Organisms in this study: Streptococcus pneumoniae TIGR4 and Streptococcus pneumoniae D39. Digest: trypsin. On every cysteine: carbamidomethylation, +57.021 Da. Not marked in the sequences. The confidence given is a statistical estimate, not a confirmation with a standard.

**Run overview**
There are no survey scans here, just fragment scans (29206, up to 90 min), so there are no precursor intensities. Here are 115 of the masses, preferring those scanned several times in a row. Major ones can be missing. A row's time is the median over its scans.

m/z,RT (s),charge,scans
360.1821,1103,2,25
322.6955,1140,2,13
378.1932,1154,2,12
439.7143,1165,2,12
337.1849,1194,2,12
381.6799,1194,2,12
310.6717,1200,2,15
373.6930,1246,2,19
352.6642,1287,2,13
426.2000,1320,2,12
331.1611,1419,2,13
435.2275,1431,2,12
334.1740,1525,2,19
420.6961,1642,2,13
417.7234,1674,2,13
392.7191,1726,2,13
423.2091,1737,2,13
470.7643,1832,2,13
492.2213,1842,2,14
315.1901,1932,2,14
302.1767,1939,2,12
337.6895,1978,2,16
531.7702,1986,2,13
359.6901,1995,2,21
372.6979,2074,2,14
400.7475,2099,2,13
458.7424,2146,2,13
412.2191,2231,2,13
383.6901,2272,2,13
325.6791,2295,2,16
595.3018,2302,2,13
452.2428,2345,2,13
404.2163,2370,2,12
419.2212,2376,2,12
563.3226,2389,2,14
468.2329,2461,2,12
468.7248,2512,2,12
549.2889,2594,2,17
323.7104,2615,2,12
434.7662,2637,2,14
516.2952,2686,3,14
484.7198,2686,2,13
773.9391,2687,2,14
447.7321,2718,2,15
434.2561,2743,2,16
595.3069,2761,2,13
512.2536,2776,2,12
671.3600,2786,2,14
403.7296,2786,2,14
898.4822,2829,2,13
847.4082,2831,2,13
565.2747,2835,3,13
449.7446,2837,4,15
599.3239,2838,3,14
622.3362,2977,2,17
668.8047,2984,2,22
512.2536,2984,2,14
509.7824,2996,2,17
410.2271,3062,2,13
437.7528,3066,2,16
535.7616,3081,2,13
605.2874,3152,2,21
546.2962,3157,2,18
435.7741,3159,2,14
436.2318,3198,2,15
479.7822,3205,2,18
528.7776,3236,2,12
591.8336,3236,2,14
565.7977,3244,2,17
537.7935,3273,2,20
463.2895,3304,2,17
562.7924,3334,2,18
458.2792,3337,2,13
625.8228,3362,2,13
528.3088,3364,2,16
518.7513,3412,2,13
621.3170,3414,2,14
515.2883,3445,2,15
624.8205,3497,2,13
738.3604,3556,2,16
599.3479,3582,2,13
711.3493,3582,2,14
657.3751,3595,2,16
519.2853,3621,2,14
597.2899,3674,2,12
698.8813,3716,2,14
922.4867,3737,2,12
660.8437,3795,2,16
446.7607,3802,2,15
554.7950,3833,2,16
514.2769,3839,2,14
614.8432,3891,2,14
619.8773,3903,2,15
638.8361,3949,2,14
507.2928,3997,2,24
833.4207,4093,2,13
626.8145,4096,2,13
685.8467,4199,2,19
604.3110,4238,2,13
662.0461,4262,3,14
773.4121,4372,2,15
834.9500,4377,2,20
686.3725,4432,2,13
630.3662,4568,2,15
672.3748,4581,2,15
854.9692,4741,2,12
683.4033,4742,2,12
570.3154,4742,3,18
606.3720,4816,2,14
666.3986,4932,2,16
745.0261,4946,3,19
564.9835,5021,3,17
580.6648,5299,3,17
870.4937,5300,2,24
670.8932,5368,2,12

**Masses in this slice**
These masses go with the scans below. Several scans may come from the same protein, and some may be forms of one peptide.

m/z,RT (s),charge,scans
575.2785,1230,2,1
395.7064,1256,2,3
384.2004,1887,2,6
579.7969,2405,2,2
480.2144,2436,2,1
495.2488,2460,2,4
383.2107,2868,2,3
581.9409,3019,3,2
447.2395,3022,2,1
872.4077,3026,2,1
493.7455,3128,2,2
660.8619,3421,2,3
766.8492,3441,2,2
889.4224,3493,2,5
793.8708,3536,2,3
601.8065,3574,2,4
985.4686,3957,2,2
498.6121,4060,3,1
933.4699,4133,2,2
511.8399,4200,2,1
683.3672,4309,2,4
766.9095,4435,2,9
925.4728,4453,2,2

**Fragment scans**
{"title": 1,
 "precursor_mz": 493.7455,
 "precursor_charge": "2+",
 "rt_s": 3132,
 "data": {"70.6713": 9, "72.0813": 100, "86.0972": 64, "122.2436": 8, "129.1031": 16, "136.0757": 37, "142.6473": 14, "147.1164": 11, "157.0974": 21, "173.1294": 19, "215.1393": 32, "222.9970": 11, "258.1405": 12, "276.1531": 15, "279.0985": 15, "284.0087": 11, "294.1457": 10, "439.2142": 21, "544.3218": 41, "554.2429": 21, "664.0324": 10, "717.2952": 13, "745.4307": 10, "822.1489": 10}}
Peptide call: VGLYDYEK
Estimated confidence: 0.99
From: Oligopeptide-binding protein AliA (aliA, P35592)
Peak annotations:
mz,ion
72.0813,immonium V
86.0972,immonium L/I
129.1031,a2
136.0757,immonium Y
157.0974,b2
258.1405,y2-H2O
276.1531,y2
439.2142,y3
554.2429,y4
717.2952,y5

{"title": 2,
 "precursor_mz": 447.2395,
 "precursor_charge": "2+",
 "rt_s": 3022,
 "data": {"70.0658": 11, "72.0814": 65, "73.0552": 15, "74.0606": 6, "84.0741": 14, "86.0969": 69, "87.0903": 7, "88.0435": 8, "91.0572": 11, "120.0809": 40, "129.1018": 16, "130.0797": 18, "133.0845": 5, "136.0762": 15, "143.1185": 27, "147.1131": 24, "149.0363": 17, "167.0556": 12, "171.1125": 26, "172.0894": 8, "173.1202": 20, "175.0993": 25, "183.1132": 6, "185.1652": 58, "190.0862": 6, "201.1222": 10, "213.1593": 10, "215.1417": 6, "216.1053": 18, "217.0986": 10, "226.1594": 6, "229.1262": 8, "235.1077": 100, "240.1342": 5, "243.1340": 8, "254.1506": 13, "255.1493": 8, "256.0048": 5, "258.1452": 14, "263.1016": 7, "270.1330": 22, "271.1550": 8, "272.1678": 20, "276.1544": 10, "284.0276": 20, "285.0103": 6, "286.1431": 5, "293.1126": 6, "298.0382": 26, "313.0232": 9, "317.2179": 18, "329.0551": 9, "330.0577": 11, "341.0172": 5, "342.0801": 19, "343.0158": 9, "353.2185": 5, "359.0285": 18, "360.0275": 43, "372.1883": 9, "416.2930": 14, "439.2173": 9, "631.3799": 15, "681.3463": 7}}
Peptide call: DFSQVGIK
Estimated confidence: 0.95
From: Oligopeptide-binding protein AliA (aliA, P35592)
Peak annotations:
mz,ion
72.0814,immonium V
86.0969,immonium L/I
120.0809,immonium F
129.1018,y1-H2O
147.1131,y1
235.1077,a2
263.1016,b2
317.2179,y3
372.1883,int. SQVG
416.2930,y4
631.3799,y6

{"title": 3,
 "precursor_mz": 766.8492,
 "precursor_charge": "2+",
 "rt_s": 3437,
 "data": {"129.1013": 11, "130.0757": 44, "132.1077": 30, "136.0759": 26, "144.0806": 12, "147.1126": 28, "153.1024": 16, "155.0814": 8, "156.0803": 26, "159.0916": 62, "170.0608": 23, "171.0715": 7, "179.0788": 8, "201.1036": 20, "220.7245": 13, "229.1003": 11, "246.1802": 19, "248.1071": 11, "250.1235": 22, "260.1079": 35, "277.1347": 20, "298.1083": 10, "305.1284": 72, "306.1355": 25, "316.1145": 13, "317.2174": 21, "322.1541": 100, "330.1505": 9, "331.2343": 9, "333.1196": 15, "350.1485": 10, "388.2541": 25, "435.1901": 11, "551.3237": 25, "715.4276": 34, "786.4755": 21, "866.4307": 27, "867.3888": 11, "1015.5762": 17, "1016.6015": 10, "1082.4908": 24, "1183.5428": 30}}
Peptide call: WYTSEGEEYAAVK
Estimated confidence: 0.99
From: Oligopeptide-binding protein AliA (aliA, P35592)
Peak annotations:
mz,ion
129.1013,y1-H2O
136.0759,immonium Y
147.1126,y1
159.0916,immonium W
246.1802,y2
316.1145,int. EGE
317.2174,y3
322.1541,a2
350.1485,b2
388.2541,y4
866.4307,y8
1082.4908,y10
1183.5428,y11

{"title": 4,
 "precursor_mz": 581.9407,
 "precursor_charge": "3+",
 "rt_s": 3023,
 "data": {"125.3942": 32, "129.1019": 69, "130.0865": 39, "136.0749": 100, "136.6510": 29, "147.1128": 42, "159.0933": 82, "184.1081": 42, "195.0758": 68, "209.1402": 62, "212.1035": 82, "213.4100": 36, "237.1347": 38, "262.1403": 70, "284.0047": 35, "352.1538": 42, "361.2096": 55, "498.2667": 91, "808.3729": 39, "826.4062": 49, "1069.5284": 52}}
Peptide call: NPNYWDKDNVHVDK
Estimated confidence: 0.99
From: Oligopeptide-binding protein AliA (aliA, P35592)
Peak annotations:
mz,ion
129.1019,y1-H2O
130.0865,y1-NH3
136.0749,immonium Y
147.1128,y1
159.0933,immonium W
184.1081,a2
195.0758,b2-NH3
209.1402,int. VH-CO
212.1035,b2
237.1347,int. VH
262.1403,y2
361.2096,y3
498.2667,y4
826.4062,y7
1069.5284,y9

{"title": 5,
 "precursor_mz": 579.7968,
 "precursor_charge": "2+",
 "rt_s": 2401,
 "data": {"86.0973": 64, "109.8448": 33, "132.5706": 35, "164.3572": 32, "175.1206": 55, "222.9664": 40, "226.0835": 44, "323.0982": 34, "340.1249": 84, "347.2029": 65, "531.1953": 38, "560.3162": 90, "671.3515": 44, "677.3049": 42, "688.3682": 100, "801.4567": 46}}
Peptide call: ENNLQNVTAR
Estimated confidence: 0.99
From: UvrABC system protein A (uvrA, P63384)
Peak annotations:
mz,ion
86.0973,immonium L/I
175.1206,y1
226.0835,b2-H2O
340.1249,b3-H2O
347.2029,y3
560.3162,y5
671.3515,y6-NH3
688.3682,y6
801.4567,y7

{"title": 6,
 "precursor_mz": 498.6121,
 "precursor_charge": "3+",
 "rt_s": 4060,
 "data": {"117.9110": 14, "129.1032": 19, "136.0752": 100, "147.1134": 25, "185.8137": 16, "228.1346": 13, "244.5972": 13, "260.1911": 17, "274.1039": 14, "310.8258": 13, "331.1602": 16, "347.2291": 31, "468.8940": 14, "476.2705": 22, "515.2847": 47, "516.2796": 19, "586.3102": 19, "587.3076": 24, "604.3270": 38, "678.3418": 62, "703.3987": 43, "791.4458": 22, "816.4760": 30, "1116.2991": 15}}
Peptide call: KSDALYLVQESIK
Estimated confidence: 0.99
From: Oligopeptide-binding protein AliA (aliA, P35592)
Peak annotations:
mz,ion
129.1032,y1-H2O
136.0752,immonium Y
147.1134,y1
228.1346,int. VQ
274.1039,int. SDA
331.1602,b3
347.2291,y3
476.2705,y4
515.2847,b5
586.3102,y5-H2O
587.3076,y5-NH3
604.3270,y5
678.3418,b6
703.3987,y6
816.4760,y7

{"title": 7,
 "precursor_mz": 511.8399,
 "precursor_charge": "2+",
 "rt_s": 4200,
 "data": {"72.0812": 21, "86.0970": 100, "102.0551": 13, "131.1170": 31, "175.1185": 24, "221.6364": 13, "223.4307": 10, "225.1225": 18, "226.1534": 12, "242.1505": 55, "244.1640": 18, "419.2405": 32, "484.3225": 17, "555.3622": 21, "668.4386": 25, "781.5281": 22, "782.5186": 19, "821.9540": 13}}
Peptide call: LQILAPVIR
Estimated confidence: 0.99
From: UvrABC system protein A (uvrA, P63384)
Peak annotations:
mz,ion
72.0812,immonium V
86.0970,immonium L/I
175.1185,y1
225.1225,b2-NH3
242.1505,b2
484.3225,y4
555.3622,y5
668.4386,y6
781.5281,y7

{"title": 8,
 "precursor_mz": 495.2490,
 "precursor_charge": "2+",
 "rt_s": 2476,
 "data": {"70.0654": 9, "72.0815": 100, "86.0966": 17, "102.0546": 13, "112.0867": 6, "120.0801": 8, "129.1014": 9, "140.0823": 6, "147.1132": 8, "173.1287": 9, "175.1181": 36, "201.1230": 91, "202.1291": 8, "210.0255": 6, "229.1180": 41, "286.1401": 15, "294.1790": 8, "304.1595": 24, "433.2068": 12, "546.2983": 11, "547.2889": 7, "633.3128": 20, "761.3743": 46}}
Peptide call: VEGASLEER
Estimated confidence: 0.99
From: a variant or close relative of Capsular polysaccharide biosynthesis protein, putative (SPD_1619, A0A0H2ZN23)
Peak annotations:
mz,ion
72.0815,immonium V
86.0966,immonium L/I
102.0546,immonium E
112.0867,immonium R-NH3
175.1181,y1
201.1230,a2
229.1180,b2
286.1401,b3
304.1595,y2
433.2068,y3
546.2983,y4
633.3128,y5
761.3743,y7

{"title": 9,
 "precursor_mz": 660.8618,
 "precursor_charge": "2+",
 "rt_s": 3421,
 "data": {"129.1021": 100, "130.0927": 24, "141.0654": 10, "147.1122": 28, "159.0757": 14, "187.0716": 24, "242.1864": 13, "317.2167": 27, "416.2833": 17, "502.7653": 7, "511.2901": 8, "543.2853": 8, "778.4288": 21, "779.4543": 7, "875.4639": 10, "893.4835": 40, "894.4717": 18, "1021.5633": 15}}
Against scan 2, the neutral mass is about 427.24 Da heavier. Recurring here: scan 2's y1, y3 and y4.
Peptide call: GEIKDFSQVGIK
Estimated confidence: 0.99
From: Oligopeptide-binding protein AliA (aliA, P35592)
Peak annotations:
mz,ion
129.1021,y1-H2O
147.1122,y1
159.0757,a2
187.0716,b2
242.1864,y2-H2O
317.2167,y3
416.2833,y4
502.7653,b9^2
511.2901,y9^2
543.2853,b5
875.4639,y8-H2O
893.4835,y8
1021.5633,y9

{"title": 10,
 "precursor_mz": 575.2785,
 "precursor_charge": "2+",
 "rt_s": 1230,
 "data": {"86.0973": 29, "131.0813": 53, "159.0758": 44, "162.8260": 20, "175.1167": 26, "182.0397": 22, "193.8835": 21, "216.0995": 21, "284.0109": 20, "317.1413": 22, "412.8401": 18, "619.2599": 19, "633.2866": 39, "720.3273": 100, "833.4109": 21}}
Peptide call: SAGTLSGGESQR
Estimated confidence: 0.99
From: UvrABC system protein A (uvrA, P63384)
Peak annotations:
mz,ion
86.0973,immonium L/I
131.0813,a2
159.0758,b2
175.1167,y1
216.0995,b3
317.1413,b4
633.2866,y6
720.3273,y7
833.4109,y8

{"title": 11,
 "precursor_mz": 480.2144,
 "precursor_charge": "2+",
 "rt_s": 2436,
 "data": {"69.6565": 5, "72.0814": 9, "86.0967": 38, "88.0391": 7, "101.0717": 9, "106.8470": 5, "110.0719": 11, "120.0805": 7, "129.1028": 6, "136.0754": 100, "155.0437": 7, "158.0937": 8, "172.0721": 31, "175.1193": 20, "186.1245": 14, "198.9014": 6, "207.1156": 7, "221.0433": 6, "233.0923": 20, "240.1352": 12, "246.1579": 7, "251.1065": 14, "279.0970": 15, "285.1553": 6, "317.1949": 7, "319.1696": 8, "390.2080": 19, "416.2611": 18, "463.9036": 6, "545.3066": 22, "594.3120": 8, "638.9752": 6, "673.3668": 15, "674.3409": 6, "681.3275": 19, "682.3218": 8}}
Peptide call: YDSGFAGSR
Estimated confidence: 0.98
From: Capsular polysaccharide biosynthesis protein, putative (SPD_1619, A0A0H2ZN23)
Peak annotations:
mz,ion
88.0391,immonium D
120.0805,immonium F
136.0754,immonium Y
158.0937,y1-NH3
175.1193,y1
279.0970,b2
319.1696,y3
390.2080,y4
681.3275,y7

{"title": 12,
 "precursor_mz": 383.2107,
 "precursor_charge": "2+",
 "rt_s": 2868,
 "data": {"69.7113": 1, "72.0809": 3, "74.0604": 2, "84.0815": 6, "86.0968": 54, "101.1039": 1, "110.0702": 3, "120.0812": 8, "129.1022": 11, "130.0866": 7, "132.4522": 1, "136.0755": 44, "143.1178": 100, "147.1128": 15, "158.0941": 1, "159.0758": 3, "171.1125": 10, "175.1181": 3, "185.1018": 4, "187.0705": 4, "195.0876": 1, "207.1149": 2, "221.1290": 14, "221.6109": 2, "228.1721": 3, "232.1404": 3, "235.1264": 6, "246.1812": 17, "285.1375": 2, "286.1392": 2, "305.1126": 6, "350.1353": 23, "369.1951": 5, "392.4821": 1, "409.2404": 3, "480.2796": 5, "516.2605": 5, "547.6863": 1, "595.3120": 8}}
Peptide call: GLDAYVK
Estimated confidence: 0.99
From: Oligopeptide-binding protein AliA (aliA, P35592)
Peak annotations:
mz,ion
72.0809,immonium V
84.0815,immonium K-NH3
86.0968,immonium L/I
129.1022,y1-H2O
130.0866,y1-NH3
136.0755,immonium Y
143.1178,a2
147.1128,y1
159.0758,int. DA-CO
171.1125,b2
187.0705,int. DA
228.1721,y2-H2O
246.1812,y2
286.1392,b3
350.1353,int. DAY
409.2404,y3
480.2796,y4
595.3120,y5

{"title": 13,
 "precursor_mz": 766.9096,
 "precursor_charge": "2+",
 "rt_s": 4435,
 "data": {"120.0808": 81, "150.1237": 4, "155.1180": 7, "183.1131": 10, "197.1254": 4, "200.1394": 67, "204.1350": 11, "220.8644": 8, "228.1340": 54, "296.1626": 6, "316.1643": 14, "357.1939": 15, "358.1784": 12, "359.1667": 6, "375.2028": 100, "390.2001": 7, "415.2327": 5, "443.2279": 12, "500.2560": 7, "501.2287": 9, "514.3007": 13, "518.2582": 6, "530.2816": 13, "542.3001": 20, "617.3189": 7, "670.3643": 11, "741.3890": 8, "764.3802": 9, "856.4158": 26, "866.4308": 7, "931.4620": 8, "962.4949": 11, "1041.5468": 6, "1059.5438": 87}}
Peptide call: NLFVPPTFVQADGK
Estimated confidence: 0.50
Other contenders: NIFVPPTFVQADGK [0.50]
From: Oligopeptide-binding protein AliA (aliA, P35592)
Peak annotations (best match):
mz,ion
120.0808,immonium F
200.1394,a2
204.1350,y2
228.1340,b2
296.1626,int. PPT
357.1939,b3-H2O
358.1784,b3-NH3
375.2028,b3
390.2001,y4
443.2279,int. PPTF
500.2560,y5-H2O
501.2287,y5-NH3
518.2582,y5
530.2816,y10^2
542.3001,int. PPTFV
617.3189,y6
764.3802,y7
962.4949,y9
1041.5468,y10-H2O
1059.5438,y10

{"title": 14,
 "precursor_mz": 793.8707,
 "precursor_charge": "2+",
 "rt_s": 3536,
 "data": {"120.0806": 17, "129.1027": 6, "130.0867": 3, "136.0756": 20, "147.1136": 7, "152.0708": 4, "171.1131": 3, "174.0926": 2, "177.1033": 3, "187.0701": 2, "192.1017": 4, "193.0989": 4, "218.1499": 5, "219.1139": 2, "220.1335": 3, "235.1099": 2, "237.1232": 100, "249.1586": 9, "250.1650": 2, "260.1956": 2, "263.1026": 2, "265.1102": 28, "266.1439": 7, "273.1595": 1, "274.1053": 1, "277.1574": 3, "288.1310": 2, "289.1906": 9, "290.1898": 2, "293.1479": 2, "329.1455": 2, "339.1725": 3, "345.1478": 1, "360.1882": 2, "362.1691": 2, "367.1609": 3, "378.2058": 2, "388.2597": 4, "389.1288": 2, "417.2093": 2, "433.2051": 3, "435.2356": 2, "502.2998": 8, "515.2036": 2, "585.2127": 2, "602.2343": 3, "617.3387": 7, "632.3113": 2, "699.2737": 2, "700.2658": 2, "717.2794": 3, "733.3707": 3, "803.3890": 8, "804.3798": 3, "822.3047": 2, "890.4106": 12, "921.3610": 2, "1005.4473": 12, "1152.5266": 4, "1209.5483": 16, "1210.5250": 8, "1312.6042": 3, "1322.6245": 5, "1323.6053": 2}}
Peptide call: TYLGFDSGEDNVAAK
Estimated confidence: 0.99
From: Oligopeptide-binding protein AliA (aliA, P35592)
Peak annotations:
mz,ion
120.0806,immonium F
129.1027,y1-H2O
130.0867,y1-NH3
136.0756,immonium Y
147.1136,y1
171.1131,int. LG
187.0701,int. GE
218.1499,y2
235.1099,int. FD-CO
237.1232,a2
249.1586,int. YL-CO
263.1026,int. FD
274.1053,int. SGE
277.1574,int. YL
289.1906,y3
329.1455,int. DNV
360.1882,b3-H2O
378.2058,b3
388.2597,y4
389.1288,int. DSGE
417.2093,b4-H2O
502.2998,y5
803.3890,y8
890.4106,y9
1005.4473,y10
1152.5266,y11
1209.5483,y12
1322.6245,y13

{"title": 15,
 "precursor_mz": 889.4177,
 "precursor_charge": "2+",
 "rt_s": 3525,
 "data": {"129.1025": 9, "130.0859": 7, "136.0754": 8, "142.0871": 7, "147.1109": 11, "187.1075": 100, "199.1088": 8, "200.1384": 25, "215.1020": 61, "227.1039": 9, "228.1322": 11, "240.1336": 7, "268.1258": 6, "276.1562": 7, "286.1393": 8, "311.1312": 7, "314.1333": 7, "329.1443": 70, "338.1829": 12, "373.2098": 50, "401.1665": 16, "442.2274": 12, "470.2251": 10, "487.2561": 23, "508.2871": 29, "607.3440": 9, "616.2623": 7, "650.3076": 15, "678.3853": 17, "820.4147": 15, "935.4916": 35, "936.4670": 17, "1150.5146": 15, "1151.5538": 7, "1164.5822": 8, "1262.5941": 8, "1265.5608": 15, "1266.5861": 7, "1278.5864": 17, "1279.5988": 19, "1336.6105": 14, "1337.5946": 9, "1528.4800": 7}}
Peptide call: DVNLADSQDGLYNPEK
Estimated confidence: 0.99
From: Oligopeptide-binding protein AliA (aliA, P35592)
Peak annotations:
mz,ion
129.1025,y1-H2O
130.0859,y1-NH3
136.0754,immonium Y
147.1109,y1
187.1075,a2
199.1088,int. PE-CO
200.1384,int. NL-CO
215.1020,b2
227.1039,int. PE
228.1322,int. NL
276.1562,y2
286.1393,int. DGL
311.1312,b3-H2O
329.1443,b3
373.2098,y3
442.2274,b4
470.2251,y4-NH3
487.2561,y4
650.3076,y5
820.4147,y7
1150.5146,y10
1265.5608,y11
1336.6105,y12

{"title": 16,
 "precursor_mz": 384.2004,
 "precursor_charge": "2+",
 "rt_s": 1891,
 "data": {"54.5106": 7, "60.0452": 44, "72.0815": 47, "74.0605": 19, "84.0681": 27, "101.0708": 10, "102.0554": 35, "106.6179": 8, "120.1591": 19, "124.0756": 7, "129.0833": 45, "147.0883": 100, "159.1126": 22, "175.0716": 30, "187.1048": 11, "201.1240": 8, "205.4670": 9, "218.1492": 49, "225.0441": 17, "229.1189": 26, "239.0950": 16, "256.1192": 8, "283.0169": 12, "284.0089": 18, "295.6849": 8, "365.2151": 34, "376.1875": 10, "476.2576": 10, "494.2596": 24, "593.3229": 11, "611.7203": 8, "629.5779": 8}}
Peptide call: SSVEFAK
Estimated confidence: 0.99
From: Oligopeptide-binding protein AliA (aliA, P35592)
Peak annotations:
mz,ion
60.0452,a1
72.0815,immonium V
102.0554,immonium E
175.0716,b2
201.1240,y2-NH3
218.1492,y2
365.2151,y3
376.1875,int. VEF
476.2576,y4-H2O
494.2596,y4
593.3229,y5

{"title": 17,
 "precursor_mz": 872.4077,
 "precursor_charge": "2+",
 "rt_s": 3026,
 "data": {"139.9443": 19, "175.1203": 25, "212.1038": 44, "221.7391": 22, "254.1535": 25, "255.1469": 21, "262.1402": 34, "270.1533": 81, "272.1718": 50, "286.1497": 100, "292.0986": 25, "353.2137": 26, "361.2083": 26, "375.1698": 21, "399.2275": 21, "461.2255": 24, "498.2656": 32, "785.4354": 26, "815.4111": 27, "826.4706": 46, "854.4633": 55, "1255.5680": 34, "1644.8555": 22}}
The same neutral mass as scan 4, in a different charge state and at about the same time. The peaks in common include that scan's b2, y2, y3 and y4.
Peptide call: NPNYWDKDNVHVDK
Estimated confidence: 0.90
From: Oligopeptide-binding protein AliA (aliA, P35592)
Peak annotations:
mz,ion
212.1038,b2
262.1402,y2
361.2083,y3
498.2656,y4

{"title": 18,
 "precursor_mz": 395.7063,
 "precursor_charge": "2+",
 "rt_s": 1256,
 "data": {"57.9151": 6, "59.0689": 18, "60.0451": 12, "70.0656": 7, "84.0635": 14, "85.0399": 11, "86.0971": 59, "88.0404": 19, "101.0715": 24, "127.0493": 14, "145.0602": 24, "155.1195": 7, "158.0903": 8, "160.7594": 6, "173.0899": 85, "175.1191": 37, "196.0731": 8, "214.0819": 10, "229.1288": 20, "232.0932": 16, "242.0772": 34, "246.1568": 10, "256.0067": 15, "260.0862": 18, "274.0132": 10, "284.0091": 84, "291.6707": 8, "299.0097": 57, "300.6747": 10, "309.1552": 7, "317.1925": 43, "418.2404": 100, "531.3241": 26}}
Peptide call: DGSLTAAR
Estimated confidence: 0.99
From: Oligopeptide-binding protein AliA (aliA, P35592)
Peak annotations:
mz,ion
60.0451,immonium S
86.0971,immonium L/I
88.0404,a1
145.0602,a2
158.0903,y1-NH3
173.0899,int. TA
175.1191,y1
229.1288,y2-NH3
232.0932,a3
242.0772,b3-H2O
246.1568,y2
260.0862,b3
300.6747,y6-H2O^2
317.1925,y3
418.2404,y4
531.3241,y5

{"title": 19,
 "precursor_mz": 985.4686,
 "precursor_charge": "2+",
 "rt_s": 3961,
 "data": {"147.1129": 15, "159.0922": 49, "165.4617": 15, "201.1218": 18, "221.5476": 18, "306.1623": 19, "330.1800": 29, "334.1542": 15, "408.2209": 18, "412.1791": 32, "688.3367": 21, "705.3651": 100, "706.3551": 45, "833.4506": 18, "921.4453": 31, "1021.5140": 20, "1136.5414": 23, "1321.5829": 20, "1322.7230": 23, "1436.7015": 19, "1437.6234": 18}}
Peptide call: LSFWDGQDTSKPAENFK
Estimated confidence: 0.90
From: Oligopeptide-binding protein AliA (aliA, P35592)
Peak annotations:
mz,ion
147.1129,y1
159.0922,immonium W
201.1218,b2
330.1800,b3-H2O
334.1542,int. FW
408.2209,y3
412.1791,int. PAEN
688.3367,y6-NH3
705.3651,y6
833.4506,y7
1021.5140,y9
1136.5414,y10

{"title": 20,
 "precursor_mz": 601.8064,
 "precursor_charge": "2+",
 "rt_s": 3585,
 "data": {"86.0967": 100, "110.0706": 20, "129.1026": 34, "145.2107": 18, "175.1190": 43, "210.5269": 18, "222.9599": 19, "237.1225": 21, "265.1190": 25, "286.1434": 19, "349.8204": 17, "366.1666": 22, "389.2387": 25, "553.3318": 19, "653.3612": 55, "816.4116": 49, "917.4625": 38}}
Peptide call: DGLTYTYTIR
Estimated confidence: 0.90
From: Oligopeptide-binding protein AliA (aliA, P35592)
Peak annotations:
mz,ion
86.0967,immonium L/I
175.1190,y1
237.1225,int. TY-CO
265.1190,int. TY
286.1434,b3
366.1666,int. TYT
653.3612,y5
816.4116,y6
917.4625,y7

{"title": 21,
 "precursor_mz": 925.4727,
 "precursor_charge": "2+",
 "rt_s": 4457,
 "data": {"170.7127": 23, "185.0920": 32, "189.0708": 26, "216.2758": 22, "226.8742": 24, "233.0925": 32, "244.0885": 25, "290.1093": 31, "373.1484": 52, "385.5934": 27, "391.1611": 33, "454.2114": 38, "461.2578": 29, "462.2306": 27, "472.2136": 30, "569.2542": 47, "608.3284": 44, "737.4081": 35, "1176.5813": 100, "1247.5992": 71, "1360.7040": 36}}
Peptide call: TTMGVLAPVNEEFLNSK
Estimated confidence: 0.90
From: Oligopeptide-binding protein AliA (aliA, P35592)
Peak annotations:
mz,ion
185.0920,b2-H2O
189.0708,int. MG
373.1484,b4-H2O
391.1611,b4
472.2136,b5-H2O
569.2542,int. PVNEE
608.3284,y5
1176.5813,y10
1360.7040,y12

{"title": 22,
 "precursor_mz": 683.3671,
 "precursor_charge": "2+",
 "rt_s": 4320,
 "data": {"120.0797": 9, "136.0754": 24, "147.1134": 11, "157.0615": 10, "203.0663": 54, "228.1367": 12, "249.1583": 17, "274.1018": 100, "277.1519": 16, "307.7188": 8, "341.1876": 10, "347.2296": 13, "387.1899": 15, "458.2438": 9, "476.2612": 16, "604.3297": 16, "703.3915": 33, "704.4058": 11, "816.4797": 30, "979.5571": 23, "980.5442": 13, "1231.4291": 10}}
Against scan 6, the neutral mass is about 128.09 Da lighter. Recurring here: scan 6's y1, y3, y5, y6 and y7. Moved by the same mass: scan 6's b3 to 203.0663 (b2 here), b5 to 387.1899 (b4 here).
Peptide call: SDALYLVQESIK
Estimated confidence: 0.99
From: Oligopeptide-binding protein AliA (aliA, P35592)
Peak annotations:
mz,ion
136.0754,immonium Y
147.1134,y1
203.0663,b2
274.1018,b3
347.2296,y3
387.1899,b4
604.3297,y5
703.3915,y6
816.4797,y7
979.5571,y8

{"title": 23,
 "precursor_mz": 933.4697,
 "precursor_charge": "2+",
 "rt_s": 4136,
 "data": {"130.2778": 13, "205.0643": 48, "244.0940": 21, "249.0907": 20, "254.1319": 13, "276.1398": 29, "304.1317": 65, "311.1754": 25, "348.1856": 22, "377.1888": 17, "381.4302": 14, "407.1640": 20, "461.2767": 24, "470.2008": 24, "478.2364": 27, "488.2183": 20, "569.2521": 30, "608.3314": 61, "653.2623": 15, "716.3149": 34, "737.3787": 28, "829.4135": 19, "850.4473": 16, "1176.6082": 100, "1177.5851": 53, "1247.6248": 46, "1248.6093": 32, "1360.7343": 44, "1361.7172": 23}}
Peptide call: TTM(+15.99)GVLAPVNEEFLNSK
Estimated confidence: 0.99
From: Oligopeptide-binding protein AliA (aliA, P35592)
Peak annotations:
mz,ion
205.0643,int. M(+15.99)G
244.0940,int. NE
249.0907,int. TM(+15.99)
304.1317,int. M(+15.99)GV
311.1754,int. PVN
348.1856,y3
407.1640,b4
461.2767,y4
488.2183,b5-H2O
608.3314,y5
737.3787,y6
1176.6082,y10
1247.6248,y11
1360.7343,y12

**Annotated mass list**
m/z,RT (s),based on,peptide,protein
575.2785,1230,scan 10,SAGTLSGGESQR,uvrA
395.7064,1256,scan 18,DGSLTAAR,aliA
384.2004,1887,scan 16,SSVEFAK,aliA
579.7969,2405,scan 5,ENNLQNVTAR,uvrA
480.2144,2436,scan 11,YDSGFAGSR,"Capsular polysaccharide biosynthesis protein, putative (A0A0H2ZN23)"
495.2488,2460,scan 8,VEGASLEER,"a variant or close relative of Capsular polysaccharide biosynthesis protein, putative (A0A0H2ZN23)"
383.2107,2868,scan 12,GLDAYVK,aliA
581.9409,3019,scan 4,NPNYWDKDNVHVDK,aliA
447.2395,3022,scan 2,DFSQVGIK,aliA
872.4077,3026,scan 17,NPNYWDKDNVHVDK,aliA
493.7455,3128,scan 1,VGLYDYEK,aliA
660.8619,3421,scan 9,GEIKDFSQVGIK,aliA
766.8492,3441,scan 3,WYTSEGEEYAAVK,aliA
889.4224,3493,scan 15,DVNLADSQDGLYNPEK,aliA
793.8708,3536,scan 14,TYLGFDSGEDNVAAK,aliA
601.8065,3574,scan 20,DGLTYTYTIR,aliA
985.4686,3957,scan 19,LSFWDGQDTSKPAENFK,aliA
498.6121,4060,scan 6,KSDALYLVQESIK,aliA
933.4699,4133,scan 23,TTM(+15.99)GVLAPVNEEFLNSK,aliA
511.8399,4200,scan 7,LQILAPVIR,uvrA
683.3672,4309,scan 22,SDALYLVQESIK,aliA
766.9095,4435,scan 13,NLFVPPTFVQADGK (I or L uncertain),aliA
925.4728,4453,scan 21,TTMGVLAPVNEEFLNSK,aliA

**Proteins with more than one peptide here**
- Scans 1, 2, 3, 4, 6, 9, 12, 13, 14, 15, 16, 17, 18, 19, 20, 21, 22 and 23: 16 peptides of Oligopeptide-binding protein AliA (aliA, P35592). These scans cover residues 90-99, 104-116, 131-162, 184-200, 228-248, 251-275, 367-380, 399-414, 527-541 and 543-550 of its 660 residues.
- Scans 5, 7 and 10: 3 peptides of UvrABC system protein A (uvrA, P63384). These scans cover residues 149-157, 485-496 and 621-630 of its 943 residues.
- Scans 8 and 11: 2 peptides of Capsular polysaccharide biosynthesis protein, putative (SPD_1619, A0A0H2ZN23) or of its close relatives.